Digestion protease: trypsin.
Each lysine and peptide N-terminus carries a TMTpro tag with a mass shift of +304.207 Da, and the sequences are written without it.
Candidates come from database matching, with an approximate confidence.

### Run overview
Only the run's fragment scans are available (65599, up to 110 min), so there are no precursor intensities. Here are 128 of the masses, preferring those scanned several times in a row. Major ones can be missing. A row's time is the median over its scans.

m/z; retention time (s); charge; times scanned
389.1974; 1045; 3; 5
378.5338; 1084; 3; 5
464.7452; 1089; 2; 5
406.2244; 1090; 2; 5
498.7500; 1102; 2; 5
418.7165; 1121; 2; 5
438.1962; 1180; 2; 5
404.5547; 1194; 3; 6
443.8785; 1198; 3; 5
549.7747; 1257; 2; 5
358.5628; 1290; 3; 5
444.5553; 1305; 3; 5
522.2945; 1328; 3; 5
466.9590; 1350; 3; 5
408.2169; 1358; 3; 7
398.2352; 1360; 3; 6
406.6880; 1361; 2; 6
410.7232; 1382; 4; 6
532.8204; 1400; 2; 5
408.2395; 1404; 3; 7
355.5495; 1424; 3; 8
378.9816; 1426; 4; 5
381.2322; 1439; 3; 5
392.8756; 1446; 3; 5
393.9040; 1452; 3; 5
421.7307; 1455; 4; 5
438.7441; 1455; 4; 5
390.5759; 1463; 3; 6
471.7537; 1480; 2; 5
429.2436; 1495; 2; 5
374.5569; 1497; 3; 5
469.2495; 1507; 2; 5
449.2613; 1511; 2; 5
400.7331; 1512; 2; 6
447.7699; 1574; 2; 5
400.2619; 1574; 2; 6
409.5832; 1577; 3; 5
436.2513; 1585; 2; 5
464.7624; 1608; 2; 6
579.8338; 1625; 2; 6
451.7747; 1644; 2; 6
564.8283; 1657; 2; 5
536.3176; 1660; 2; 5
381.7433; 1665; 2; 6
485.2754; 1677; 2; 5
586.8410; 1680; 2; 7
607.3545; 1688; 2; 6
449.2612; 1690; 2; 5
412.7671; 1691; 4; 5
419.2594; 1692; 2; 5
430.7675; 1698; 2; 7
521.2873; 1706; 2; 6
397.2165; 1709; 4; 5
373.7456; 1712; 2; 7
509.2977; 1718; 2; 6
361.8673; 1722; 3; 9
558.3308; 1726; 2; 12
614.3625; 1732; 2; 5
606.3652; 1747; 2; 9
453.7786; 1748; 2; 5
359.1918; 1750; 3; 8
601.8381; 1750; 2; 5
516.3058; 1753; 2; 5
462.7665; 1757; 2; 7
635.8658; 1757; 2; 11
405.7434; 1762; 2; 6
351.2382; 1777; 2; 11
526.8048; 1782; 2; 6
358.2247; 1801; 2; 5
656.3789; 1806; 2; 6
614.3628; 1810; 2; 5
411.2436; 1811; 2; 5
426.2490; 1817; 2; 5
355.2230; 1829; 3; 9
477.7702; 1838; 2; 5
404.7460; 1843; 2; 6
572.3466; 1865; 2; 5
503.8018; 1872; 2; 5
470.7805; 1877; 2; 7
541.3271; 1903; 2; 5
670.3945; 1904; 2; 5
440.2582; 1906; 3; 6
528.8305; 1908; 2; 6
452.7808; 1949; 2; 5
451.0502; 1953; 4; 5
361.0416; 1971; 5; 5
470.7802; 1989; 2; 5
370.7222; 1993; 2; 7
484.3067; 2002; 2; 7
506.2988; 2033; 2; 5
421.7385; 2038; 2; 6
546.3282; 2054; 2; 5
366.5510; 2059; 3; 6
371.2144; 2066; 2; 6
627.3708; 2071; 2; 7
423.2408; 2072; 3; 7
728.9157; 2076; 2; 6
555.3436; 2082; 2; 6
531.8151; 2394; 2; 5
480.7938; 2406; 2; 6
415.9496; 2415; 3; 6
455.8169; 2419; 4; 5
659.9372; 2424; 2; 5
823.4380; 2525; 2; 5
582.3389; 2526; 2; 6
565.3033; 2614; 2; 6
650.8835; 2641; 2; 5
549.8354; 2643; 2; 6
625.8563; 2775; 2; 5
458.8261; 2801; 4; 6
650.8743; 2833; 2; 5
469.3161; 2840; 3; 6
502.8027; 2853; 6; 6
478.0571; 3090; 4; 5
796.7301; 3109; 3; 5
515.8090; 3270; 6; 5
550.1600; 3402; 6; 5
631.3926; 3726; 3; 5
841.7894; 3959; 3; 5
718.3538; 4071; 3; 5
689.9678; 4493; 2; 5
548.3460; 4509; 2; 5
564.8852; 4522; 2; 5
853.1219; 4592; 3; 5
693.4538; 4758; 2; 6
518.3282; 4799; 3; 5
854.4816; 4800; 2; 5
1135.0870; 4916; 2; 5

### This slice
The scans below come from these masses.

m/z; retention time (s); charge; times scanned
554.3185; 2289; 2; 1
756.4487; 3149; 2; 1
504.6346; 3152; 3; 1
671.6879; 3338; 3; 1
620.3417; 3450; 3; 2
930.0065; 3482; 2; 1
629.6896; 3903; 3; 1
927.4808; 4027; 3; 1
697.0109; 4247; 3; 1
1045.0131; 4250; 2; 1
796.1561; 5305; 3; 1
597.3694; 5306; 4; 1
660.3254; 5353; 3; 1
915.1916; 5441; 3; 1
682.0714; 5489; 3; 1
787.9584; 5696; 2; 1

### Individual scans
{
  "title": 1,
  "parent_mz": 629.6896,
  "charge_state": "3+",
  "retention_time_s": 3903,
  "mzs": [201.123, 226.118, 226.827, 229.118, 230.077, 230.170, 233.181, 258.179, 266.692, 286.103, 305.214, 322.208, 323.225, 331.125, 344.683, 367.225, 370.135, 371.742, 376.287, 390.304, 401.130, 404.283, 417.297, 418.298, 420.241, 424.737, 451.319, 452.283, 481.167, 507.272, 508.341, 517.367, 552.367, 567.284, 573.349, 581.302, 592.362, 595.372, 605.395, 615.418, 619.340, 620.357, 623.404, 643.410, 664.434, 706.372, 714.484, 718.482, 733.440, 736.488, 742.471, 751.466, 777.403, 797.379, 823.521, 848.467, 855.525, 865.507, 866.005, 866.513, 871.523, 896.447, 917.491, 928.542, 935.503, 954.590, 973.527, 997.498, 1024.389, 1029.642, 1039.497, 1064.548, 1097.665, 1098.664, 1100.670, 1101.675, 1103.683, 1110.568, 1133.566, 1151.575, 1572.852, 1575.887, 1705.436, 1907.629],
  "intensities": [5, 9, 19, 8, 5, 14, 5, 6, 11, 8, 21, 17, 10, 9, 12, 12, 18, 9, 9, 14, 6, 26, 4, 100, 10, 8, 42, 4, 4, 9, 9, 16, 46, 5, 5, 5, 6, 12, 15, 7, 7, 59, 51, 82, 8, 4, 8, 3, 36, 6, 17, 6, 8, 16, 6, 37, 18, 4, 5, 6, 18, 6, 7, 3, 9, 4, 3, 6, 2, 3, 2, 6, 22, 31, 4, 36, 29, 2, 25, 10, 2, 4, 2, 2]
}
Suggested sequence: DSLIDSESIATK (confident, 99%)
Ions assigned:
ion	m/z
y1	451.319
y2	552.367
y3	623.404
y4	736.488
y5	823.521
b1	420.241
b2	507.272
b3	620.357
b4	733.440
b5	848.467
b6	935.503
b7	1064.548
b8	1151.575
y3-H2O	605.395
y4-H2O	718.482
b6-H2O	917.491
b8-H2O	1133.566
a3	592.362
intact tag	305.214

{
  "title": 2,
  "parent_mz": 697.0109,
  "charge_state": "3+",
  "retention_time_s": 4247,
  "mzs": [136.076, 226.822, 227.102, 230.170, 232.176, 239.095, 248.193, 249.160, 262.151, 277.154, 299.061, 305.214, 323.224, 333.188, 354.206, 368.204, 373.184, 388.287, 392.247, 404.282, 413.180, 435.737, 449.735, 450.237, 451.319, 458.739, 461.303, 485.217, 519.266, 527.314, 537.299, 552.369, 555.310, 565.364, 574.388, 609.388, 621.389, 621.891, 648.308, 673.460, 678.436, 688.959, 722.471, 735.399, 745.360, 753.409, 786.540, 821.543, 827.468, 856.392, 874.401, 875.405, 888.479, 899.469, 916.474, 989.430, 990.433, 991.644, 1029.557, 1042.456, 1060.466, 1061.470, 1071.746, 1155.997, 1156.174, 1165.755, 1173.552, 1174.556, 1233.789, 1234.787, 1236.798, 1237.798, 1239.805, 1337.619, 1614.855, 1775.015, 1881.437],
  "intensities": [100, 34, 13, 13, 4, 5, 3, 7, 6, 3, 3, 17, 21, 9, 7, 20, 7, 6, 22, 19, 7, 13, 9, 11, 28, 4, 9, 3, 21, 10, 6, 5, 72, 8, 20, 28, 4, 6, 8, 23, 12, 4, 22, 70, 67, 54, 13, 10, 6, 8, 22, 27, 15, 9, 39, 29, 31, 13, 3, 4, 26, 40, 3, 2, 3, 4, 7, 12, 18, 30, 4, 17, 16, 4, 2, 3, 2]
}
Suggested sequence: SYPTYLADEPEWASR (confident, 99%)
Ions assigned:
ion	m/z
y2	262.151
y3	333.188
y4	519.266
y5	648.308
y6	745.360
y6^2	373.184
y7	874.401
y8	989.430
y9	1060.466
y10	1173.552
b1	392.247
b2	555.310
b4	753.409
b5	916.474
b6	1029.557
y7-H2O	856.392
y9-H2O	1042.456
b2-H2O	537.299
b4-H2O	735.399
a2	527.314
a5	888.479
internal EP	227.102
internal YL-CO	249.160
internal YL	277.154
internal PEW	413.180
imm Y	136.076
intact tag	305.214
y8 iso1	990.433
Probably co-isolated: VGLVIGTK (2+), giving y1 451.319, b2 461.303, y2 552.369, b3 574.388, y3 609.388, b4 673.460, y4 722.471, b5 786.540, y5 821.543, y7 991.644

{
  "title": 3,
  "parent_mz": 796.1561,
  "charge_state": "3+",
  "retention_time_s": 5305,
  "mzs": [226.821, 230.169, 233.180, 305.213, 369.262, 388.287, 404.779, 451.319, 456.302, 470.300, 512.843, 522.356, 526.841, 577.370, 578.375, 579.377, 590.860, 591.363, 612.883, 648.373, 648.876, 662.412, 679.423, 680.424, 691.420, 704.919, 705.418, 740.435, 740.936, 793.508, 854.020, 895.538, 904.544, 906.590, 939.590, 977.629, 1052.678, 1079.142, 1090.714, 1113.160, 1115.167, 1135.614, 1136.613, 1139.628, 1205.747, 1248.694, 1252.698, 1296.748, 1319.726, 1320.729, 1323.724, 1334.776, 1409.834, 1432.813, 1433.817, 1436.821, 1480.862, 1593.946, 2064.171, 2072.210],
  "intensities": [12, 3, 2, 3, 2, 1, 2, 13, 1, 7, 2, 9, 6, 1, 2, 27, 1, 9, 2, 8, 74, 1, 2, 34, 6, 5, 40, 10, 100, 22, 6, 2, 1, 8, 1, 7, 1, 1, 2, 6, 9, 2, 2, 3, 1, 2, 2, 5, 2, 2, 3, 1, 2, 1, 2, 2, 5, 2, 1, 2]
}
Suggested sequence: KAMLEDIAILTGAK (confident, 99%)
Ions assigned:
ion	m/z
y1	451.319
y2	522.356
y3	579.377
y4	680.424
y5	793.508
y6	906.590
y7	977.629
y8	1090.714
y9	1205.747
y10	1334.776
b1^2	369.262
b2^2	404.779
b3	939.590
b3^2	470.300
b4	1052.678
b4^2	526.841
b5^2	591.363
b6	1296.748
b6^2	648.876
b7	1409.834
b7^2	705.418
b8	1480.862
b8^2	740.936
b9	1593.946
b10^2	854.020
b11^2	904.544
y4-H2O	662.412
b11-H2O^2	895.538
intact tag	305.213

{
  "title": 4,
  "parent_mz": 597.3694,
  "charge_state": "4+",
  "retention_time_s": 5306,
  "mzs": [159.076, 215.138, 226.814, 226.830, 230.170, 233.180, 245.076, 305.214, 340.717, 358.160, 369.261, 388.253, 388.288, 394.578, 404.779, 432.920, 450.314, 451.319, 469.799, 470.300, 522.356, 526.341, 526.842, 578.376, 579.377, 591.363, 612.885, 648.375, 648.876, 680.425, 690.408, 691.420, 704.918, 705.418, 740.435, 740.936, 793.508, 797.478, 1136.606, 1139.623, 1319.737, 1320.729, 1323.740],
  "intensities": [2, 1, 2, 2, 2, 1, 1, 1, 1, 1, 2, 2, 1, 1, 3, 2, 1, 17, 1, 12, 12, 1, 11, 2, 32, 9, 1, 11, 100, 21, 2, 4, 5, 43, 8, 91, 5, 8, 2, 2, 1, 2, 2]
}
The same neutral mass as scan 3, at another charge and at about the same time. Shared peaks include that scan's b6^2, b7^2, b8^2, y1, y2, y3, y4 and y5.
Suggested sequence: KAMLEDIAILTGAK (confident, 99%)
Ions assigned:
ion	m/z
y1	451.319
y2	522.356
y3	579.377
y4	680.425
y4^2	340.717
y5	793.508
b1^2	369.261
b2^2	404.779
b3^2	470.300
b4^2	526.842
b5^2	591.363
b6^2	648.876
b7^2	705.418
b8^2	740.936
b9^2	797.478
y5-H2O^2	388.253
internal TG	159.076
internal LT	215.138
internal ED	245.076
internal LED	358.160
intact tag	305.214

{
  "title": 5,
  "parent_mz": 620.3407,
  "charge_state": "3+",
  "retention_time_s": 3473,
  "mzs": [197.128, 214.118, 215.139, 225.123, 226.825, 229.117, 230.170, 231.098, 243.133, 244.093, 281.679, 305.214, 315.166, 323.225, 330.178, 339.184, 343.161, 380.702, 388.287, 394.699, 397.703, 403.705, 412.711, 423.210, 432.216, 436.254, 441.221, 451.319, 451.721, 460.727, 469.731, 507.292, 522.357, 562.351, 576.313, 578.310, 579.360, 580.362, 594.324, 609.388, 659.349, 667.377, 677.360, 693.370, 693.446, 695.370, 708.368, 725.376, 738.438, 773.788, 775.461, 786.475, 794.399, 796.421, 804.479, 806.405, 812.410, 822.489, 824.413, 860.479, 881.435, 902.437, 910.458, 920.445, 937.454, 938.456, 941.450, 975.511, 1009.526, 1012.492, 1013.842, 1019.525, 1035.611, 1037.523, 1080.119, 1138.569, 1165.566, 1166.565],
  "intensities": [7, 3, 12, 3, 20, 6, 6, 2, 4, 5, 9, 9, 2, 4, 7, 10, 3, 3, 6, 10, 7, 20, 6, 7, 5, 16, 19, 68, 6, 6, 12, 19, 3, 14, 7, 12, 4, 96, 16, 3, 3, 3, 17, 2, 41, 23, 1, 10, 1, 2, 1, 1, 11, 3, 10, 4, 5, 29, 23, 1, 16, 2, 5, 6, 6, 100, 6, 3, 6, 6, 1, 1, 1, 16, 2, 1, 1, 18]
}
Suggested sequence: MASTEGGVEIEK (confident, 99%)
Ions assigned:
ion	m/z
y1	451.319
y2	580.362
y3	693.446
y4	822.489
b1	436.254
b2	507.292
b3	594.324
b4	695.370
b5	824.413
b6	881.435
b7	938.456
b8	1037.523
b9	1166.565
y2-H2O	562.351
y2-H2O^2	281.679
y4-H2O	804.479
b3-H2O	576.313
b4-H2O	677.360
b5-H2O	806.405
b7-H2O	920.445
a4	667.377
a5	796.421
a7	910.458
a8	1009.526
a9	1138.569
internal GGV	214.118
internal EI-CO	215.139
internal EI-H2O	225.123
internal VE	229.117
internal TE	231.098
internal EI	243.133
internal EGG	244.093
internal EGGV	343.161
intact tag	305.214

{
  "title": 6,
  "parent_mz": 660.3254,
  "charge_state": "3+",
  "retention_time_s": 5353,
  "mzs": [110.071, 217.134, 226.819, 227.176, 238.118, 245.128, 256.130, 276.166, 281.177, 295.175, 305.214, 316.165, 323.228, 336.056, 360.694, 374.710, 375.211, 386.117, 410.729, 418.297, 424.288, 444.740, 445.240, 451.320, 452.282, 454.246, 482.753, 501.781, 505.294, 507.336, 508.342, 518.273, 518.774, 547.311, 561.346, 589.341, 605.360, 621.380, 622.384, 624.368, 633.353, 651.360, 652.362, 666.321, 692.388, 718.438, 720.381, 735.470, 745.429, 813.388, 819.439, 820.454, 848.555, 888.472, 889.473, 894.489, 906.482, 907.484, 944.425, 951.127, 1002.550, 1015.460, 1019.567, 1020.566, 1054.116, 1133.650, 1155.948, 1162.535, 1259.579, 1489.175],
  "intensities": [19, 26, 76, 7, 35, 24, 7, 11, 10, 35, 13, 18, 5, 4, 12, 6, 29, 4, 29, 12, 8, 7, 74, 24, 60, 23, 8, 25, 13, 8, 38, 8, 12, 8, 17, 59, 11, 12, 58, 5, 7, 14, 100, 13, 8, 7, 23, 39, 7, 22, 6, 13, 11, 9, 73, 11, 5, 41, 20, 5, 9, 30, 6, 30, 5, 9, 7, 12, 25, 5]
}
Suggested sequence: FHMPFAMFFNETR (confident, 99%)
Ions assigned:
ion	m/z
y2	276.166
y5	666.321
y6	813.388
y7	944.425
y8	1015.460
y9	1162.535
y10	1259.579
b1	452.282
b2	589.341
b2^2	295.175
b3	720.381
b3^2	360.694
b5^2	482.753
b6^2	518.273
a1	424.288
a2	561.346
a3	692.388
internal PFA	316.165
imm H	110.071
intact tag	305.214
Probably co-isolated: AEFPASLLILNGK (3+), giving y1 451.320, b2 505.294, y2 508.342, y3 622.384, b3 652.362, y4 735.470, b5 820.454, y5 848.555, b6 907.484, b7 1020.566, b8 1133.650

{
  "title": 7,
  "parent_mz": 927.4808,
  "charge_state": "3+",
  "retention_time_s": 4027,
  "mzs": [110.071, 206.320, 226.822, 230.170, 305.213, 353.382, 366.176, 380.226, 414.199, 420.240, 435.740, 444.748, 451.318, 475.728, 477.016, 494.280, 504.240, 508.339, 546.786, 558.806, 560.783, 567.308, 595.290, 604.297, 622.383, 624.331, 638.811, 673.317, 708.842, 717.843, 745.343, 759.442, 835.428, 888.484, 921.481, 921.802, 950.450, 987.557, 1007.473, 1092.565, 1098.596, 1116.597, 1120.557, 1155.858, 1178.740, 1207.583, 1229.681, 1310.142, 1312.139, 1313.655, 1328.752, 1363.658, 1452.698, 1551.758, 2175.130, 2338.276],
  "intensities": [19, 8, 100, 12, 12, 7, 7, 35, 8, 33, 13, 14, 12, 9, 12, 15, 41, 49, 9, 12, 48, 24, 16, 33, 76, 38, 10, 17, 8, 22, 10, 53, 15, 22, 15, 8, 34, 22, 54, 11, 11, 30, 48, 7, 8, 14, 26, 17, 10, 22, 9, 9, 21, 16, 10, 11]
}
Suggested sequence: DFGPNDGISSSAVIEVEHNGK (confident, 99%)
Ions assigned:
ion	m/z
y1	451.318
y2	508.339
y3	622.383
y4	759.442
y4^2	380.226
y5	888.484
y5^2	444.748
y6	987.557
y6^2	494.280
y7	1116.597
y7^2	558.806
y8	1229.681
y9	1328.752
b1	420.240
b2	567.308
b3	624.331
b5	835.428
b6	950.450
b7	1007.473
b8	1120.557
b9	1207.583
b12	1452.698
b13	1551.758
y5-H2O^2	435.740
y7-H2O	1098.596
b11-H2O	1363.658
a8	1092.565
precursor-H2O^3	921.481
precursor-NH3^3	921.802
internal VEH	366.176
imm H	110.071
intact tag	305.213

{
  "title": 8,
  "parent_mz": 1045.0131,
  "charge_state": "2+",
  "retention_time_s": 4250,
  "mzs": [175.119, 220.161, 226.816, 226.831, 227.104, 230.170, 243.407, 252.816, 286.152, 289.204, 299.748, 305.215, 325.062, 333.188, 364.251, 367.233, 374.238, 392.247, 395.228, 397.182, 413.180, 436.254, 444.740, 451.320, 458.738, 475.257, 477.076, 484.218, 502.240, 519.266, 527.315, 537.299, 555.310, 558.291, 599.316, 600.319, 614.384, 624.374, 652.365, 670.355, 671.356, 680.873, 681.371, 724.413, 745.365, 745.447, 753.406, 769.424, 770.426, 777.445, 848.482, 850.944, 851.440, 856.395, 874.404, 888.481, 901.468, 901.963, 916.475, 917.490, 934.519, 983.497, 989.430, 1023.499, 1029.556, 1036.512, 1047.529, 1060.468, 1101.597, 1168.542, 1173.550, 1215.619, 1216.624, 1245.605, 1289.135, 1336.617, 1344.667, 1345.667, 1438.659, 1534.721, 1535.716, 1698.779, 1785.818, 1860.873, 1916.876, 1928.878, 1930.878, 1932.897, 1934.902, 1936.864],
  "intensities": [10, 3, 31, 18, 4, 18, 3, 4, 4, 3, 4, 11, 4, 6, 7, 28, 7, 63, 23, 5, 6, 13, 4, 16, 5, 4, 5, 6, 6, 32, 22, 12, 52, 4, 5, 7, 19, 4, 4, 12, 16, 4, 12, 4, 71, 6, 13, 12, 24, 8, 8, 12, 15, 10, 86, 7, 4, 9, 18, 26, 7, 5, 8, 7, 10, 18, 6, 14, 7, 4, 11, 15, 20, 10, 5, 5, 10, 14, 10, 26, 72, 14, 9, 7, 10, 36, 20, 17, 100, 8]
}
Same neutral mass as scan 2, in a different charge state and at about the same time. Shared peaks include that scan's b6, y3, y4, y6, y7, y8, y9 and y10.
Suggested sequence: SYPTYLADEPEWASR (confident, 99%)
Ions assigned:
ion	m/z
y1	175.119
y3	333.188
y4	519.266
y6	745.365
y7	874.404
y8	989.430
y9	1060.468
y10	1173.550
y11	1336.617
y13	1534.721
b1	392.247
b2	555.310
b3	652.365
b4	753.406
b5	916.475
b6	1029.556
b8	1215.619
b9	1344.667
y4-NH3	502.240
y7-H2O	856.395
b2-H2O	537.299
a1	364.251
a2	527.315
a5	888.481
internal PEW	413.180
internal PTYL	475.257
internal PEWA	484.218
intact tag	305.215
b8 iso1	1216.624
b9 iso1	1345.667

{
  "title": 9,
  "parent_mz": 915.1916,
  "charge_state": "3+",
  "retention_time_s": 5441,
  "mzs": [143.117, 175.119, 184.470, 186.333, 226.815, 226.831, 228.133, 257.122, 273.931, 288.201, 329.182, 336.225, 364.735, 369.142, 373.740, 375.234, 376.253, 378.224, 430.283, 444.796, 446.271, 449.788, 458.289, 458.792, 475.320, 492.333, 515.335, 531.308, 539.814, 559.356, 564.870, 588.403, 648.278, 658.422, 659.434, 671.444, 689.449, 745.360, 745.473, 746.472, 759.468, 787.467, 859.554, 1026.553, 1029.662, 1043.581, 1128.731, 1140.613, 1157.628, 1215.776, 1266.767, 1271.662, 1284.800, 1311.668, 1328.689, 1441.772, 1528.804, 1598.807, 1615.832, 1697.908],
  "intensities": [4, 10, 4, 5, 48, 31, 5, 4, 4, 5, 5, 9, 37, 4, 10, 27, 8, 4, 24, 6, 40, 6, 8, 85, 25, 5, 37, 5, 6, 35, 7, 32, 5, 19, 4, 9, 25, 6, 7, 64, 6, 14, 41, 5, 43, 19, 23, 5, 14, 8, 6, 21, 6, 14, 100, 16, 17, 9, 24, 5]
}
Suggested sequence: AVITGLGIVSSIGNNQQEVLASLR (confident, 99%)
Ions assigned:
ion	m/z
y1	175.119
y2	288.201
y3	375.234
y4	446.271
y5	559.356
y6	658.422
y7	787.467
y9	1043.581
y10	1157.628
y11	1271.662
y12	1328.689
y13	1441.772
y14	1528.804
y15	1615.832
b1	376.253
b2	475.320
b3	588.403
b4	689.449
b5	746.472
b6	859.554
b8	1029.662
b9	1128.731
y9-NH3	1026.553
y12-NH3	1311.668
y15-NH3	1598.807
b4-H2O	671.444
internal GLG	228.133
internal QQ	257.122
internal TGLG	329.182

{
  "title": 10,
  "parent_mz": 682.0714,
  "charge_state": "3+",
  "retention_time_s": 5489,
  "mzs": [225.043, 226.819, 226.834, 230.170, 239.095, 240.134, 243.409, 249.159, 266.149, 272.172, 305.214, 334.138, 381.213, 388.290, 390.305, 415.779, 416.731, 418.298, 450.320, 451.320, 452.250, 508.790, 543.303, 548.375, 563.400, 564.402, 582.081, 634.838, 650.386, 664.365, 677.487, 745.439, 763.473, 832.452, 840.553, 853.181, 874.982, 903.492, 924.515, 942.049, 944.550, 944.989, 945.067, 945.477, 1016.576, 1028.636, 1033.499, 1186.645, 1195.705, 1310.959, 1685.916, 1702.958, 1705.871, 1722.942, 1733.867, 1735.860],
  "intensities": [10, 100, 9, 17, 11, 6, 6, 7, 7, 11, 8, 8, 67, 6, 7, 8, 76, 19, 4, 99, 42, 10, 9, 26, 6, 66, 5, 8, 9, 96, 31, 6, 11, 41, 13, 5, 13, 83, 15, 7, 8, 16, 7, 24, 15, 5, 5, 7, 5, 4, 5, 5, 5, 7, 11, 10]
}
Suggested sequence: IMDPAAISTYLLK (confident, 99%)
Ions assigned:
ion	m/z
y1	451.320
y2	564.402
y3	677.487
y4	840.553
y6	1028.636
b1	418.298
b3	664.365
b5	832.452
b6	903.492
b7	1016.576
b9-H2O	1186.645
a1	390.305
internal PAA	240.134
intact tag	305.214

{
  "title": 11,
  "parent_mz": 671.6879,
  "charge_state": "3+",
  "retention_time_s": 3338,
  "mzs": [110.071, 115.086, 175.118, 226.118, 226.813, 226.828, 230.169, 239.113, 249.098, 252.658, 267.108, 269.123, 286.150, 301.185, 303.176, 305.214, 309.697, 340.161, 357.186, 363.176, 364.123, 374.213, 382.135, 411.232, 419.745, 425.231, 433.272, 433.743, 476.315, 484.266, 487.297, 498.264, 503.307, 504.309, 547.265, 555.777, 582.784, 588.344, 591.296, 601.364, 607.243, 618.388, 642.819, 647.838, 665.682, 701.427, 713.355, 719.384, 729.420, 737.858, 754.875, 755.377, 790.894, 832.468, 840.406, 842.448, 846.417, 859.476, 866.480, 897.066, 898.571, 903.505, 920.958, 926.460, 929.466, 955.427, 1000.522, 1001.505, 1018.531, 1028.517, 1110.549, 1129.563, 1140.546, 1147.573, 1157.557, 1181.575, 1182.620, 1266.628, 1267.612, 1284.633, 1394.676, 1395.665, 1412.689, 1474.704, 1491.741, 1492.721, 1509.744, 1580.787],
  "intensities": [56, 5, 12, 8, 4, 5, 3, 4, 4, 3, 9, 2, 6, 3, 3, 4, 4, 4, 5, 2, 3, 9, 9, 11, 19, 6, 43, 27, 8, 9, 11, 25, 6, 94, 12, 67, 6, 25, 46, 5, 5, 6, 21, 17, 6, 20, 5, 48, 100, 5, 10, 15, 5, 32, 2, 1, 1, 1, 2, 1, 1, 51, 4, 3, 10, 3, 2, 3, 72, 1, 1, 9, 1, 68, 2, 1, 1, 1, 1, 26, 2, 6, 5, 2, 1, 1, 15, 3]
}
Suggested sequence: QAPQHEDALMTLAQR (confident, 99%)
Ions assigned:
ion	m/z
y1	175.118
y2	303.176
y3	374.213
y4	487.297
y5	588.344
y6	719.384
y7	832.468
y8	903.505
y9	1018.531
y10	1147.573
y11	1284.633
y11^2	642.819
y12	1412.689
y13	1509.744
y13^2	755.377
y14	1580.787
y14^2	790.894
b1	433.272
b2	504.309
b3	601.364
b4	729.420
b5	866.480
b5^2	433.743
b6^2	498.264
b7	1110.549
b7^2	555.777
b8	1181.575
b8^2	591.296
b9^2	647.838
b10^2	713.355
y2-NH3	286.150
y3-NH3	357.186
y9-H2O	1000.522
y9-NH3	1001.505
y10-H2O	1129.563
y11-H2O	1266.628
y11-NH3	1267.612
y12-H2O	1394.676
y12-NH3	1395.665
y13-H2O	1491.741
y13-NH3	1492.721
b5-NH3^2	425.231
b7-NH3^2	547.265
b8-NH3^2	582.784
b11-H2O^2	754.875
a2	476.315
a4	701.427
precursor-H2O^3	665.682
internal PQ	226.118
internal HE-CO	239.113
internal HE-H2O	249.098
internal HE	267.108
internal PQH	363.176
internal HED-H2O	364.123
internal HED	382.135
internal PQHED	607.243
imm H	110.071
intact tag	305.214

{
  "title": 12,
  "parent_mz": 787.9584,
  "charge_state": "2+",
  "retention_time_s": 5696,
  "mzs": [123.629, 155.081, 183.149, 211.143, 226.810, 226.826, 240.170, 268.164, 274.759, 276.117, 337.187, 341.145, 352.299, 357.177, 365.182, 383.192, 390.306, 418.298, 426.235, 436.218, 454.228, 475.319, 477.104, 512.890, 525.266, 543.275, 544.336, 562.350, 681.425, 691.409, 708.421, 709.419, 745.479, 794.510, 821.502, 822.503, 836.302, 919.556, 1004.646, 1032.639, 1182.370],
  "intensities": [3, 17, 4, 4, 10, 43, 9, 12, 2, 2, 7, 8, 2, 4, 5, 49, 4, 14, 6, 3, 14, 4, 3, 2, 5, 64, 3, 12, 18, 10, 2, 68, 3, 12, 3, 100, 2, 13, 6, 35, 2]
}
Suggested sequence: IGSFIPIPGIDAA (confident, 99%)
Ions assigned:
ion	m/z
y3	276.117
y6	543.275
b1	418.298
b2	475.319
b3	562.350
b4	709.419
b5	822.503
b6	919.556
b7	1032.639
y6-H2O	525.266
b3-H2O	544.336
b4-H2O	691.409
a1	390.306
a4	681.425
a5	794.510
a7	1004.646
internal PG	155.081
internal IP-CO	183.149
internal IP	211.143
internal IPG	268.164
internal GIDA	357.177
internal PGID	383.192
internal PGIDA	454.228

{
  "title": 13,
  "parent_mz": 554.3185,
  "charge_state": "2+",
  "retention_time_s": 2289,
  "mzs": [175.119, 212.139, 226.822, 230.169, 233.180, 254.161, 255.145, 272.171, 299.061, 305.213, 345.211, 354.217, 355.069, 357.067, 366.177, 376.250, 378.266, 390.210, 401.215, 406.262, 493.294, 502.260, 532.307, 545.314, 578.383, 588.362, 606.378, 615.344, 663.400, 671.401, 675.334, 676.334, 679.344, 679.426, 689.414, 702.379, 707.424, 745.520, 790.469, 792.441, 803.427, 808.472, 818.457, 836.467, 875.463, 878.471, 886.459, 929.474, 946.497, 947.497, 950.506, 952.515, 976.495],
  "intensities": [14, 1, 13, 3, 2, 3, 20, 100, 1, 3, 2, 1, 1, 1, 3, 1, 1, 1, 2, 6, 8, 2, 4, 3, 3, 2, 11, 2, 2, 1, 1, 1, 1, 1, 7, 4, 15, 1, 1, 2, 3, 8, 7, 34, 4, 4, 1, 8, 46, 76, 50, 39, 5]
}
Suggested sequence: TSLTEPR (confident, 99%)
Ions assigned:
ion	m/z
y1	175.119
y2	272.171
y3	401.215
y4	502.260
y5	615.344
y6	702.379
b1	406.262
b2	493.294
b3	606.378
b4	707.424
b5	836.467
y2-H2O	254.161
y2-NH3	255.145
b3-H2O	588.362
b4-H2O	689.414
b5-H2O	818.457
a1	378.266
a3	578.383
a4	679.426
a5	808.472
precursor-H2O^2	545.314
intact tag	305.213

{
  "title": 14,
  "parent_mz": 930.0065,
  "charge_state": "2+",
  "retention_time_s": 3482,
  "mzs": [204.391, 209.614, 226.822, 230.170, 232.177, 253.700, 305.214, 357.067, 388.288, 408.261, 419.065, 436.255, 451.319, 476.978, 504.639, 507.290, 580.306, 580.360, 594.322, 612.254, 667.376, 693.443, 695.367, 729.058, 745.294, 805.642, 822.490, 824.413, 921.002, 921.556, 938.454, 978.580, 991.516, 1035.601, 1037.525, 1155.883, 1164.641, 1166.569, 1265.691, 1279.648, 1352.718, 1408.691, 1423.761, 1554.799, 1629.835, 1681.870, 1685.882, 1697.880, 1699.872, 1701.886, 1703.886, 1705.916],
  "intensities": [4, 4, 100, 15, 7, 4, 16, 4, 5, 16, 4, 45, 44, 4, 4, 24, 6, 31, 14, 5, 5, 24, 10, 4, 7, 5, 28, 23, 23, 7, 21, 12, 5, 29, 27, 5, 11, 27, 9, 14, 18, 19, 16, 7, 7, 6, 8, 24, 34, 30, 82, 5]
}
The same neutral mass as scan 5, in a different charge state and at about the same time. The peaks in common include scan 5's b5, b7, b8, b9, y1, y2, y3 and y4.
Suggested sequence: MASTEGGVEIEK (confident, 99%)
Ions assigned:
ion	m/z
y1	451.319
y2	580.360
y3	693.443
y4	822.490
y5	921.556
y6	978.580
y7	1035.601
y8	1164.641
y9	1265.691
y10	1352.718
y11	1423.761
b1	436.255
b2	507.290
b3	594.322
b4	695.367
b5	824.413
b7	938.454
b8	1037.525
b9	1166.569
b10	1279.648
b11	1408.691
a1	408.261
a4	667.376
precursor-H2O^2	921.002
intact tag	305.214

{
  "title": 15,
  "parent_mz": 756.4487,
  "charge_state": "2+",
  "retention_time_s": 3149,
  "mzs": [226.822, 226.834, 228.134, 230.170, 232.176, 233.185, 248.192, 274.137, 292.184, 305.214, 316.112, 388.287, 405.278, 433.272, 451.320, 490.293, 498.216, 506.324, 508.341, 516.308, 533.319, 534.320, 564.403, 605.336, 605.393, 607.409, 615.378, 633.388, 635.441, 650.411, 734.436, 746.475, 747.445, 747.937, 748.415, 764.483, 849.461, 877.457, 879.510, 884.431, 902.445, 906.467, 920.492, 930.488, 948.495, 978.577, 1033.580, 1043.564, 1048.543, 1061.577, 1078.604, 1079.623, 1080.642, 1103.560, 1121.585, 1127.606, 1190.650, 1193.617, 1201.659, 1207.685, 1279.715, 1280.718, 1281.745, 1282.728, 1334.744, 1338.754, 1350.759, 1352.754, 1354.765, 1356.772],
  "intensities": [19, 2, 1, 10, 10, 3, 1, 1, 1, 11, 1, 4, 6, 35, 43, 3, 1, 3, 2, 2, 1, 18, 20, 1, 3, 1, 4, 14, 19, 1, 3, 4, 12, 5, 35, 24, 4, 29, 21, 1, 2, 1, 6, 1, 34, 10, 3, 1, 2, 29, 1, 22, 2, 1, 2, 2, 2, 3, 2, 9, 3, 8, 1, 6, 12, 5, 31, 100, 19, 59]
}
Suggested sequence: QTVDEALK (confident, 99%)
Ions assigned:
ion	m/z
y1	451.320
y2	564.403
y3	635.441
y4	764.483
y5	879.510
y6	978.577
y7	1079.623
b1	433.272
b2	534.320
b3	633.388
b4	748.415
b5	877.457
b6	948.495
b7	1061.577
y4-H2O	746.475
b2-H2O	516.308
b3-H2O	615.378
b6-H2O	930.488
b7-H2O	1043.564
a1	405.278
a2	506.324
a3	605.393
a5	849.461
a7	1033.580
precursor-H2O^2	747.445
precursor-NH3^2	747.937
internal DEA	316.112
intact tag	305.214

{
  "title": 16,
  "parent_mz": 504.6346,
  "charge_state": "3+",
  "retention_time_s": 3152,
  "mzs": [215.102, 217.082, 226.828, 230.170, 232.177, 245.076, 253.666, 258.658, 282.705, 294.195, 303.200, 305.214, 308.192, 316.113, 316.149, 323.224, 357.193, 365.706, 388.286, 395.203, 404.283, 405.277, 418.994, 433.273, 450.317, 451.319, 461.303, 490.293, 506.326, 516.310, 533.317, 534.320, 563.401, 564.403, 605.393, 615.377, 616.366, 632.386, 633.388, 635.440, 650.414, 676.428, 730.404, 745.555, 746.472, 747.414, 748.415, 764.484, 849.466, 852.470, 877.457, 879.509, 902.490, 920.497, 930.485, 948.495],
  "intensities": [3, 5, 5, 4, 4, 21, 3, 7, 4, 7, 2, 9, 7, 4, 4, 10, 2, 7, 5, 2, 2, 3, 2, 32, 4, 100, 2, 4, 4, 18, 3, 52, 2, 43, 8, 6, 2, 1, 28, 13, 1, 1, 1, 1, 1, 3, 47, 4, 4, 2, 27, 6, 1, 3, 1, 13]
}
Same neutral mass as scan 15, in a different charge state and at about the same time. The peaks in common include scan 15's b4, b5, b6, y1, y2, y3, y4 and y5.
Suggested sequence: QTVDEALK (confident, 99%)
Ions assigned:
ion	m/z
y1	451.319
y2	564.403
y2^2	282.705
y3	635.440
y4	764.484
y5	879.509
b1	433.273
b2	534.320
b3	633.388
b4	748.415
b5	877.457
b6	948.495
y4-H2O	746.472
b2-H2O	516.310
b3-H2O	615.377
b3-NH3	616.366
b4-H2O	730.404
b6-H2O	930.485
a1	405.277
a2	506.326
a3	605.393
a5	849.466
a6	920.497
internal VD	215.102
internal DE-CO	217.082
internal DE	245.076
internal DEA	316.113
internal TVD	316.149
intact tag	305.214

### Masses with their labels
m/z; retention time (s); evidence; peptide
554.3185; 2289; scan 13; TSLTEPR
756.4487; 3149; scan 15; QTVDEALK
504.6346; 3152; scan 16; QTVDEALK
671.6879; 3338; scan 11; QAPQHEDALMTLAQR
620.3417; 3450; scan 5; MASTEGGVEIEK
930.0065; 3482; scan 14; MASTEGGVEIEK
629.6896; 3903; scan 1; DSLIDSESIATK
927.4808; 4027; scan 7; DFGPNDGISSSAVIEVEHNGK
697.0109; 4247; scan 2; SYPTYLADEPEWASR
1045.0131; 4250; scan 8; SYPTYLADEPEWASR
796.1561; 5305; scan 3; KAMLEDIAILTGAK
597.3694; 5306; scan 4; KAMLEDIAILTGAK
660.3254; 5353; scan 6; FHMPFAMFFNETR
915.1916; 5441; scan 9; AVITGLGIVSSIGNNQQEVLASLR
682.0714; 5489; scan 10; IMDPAAISTYLLK
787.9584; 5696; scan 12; IGSFIPIPGIDAA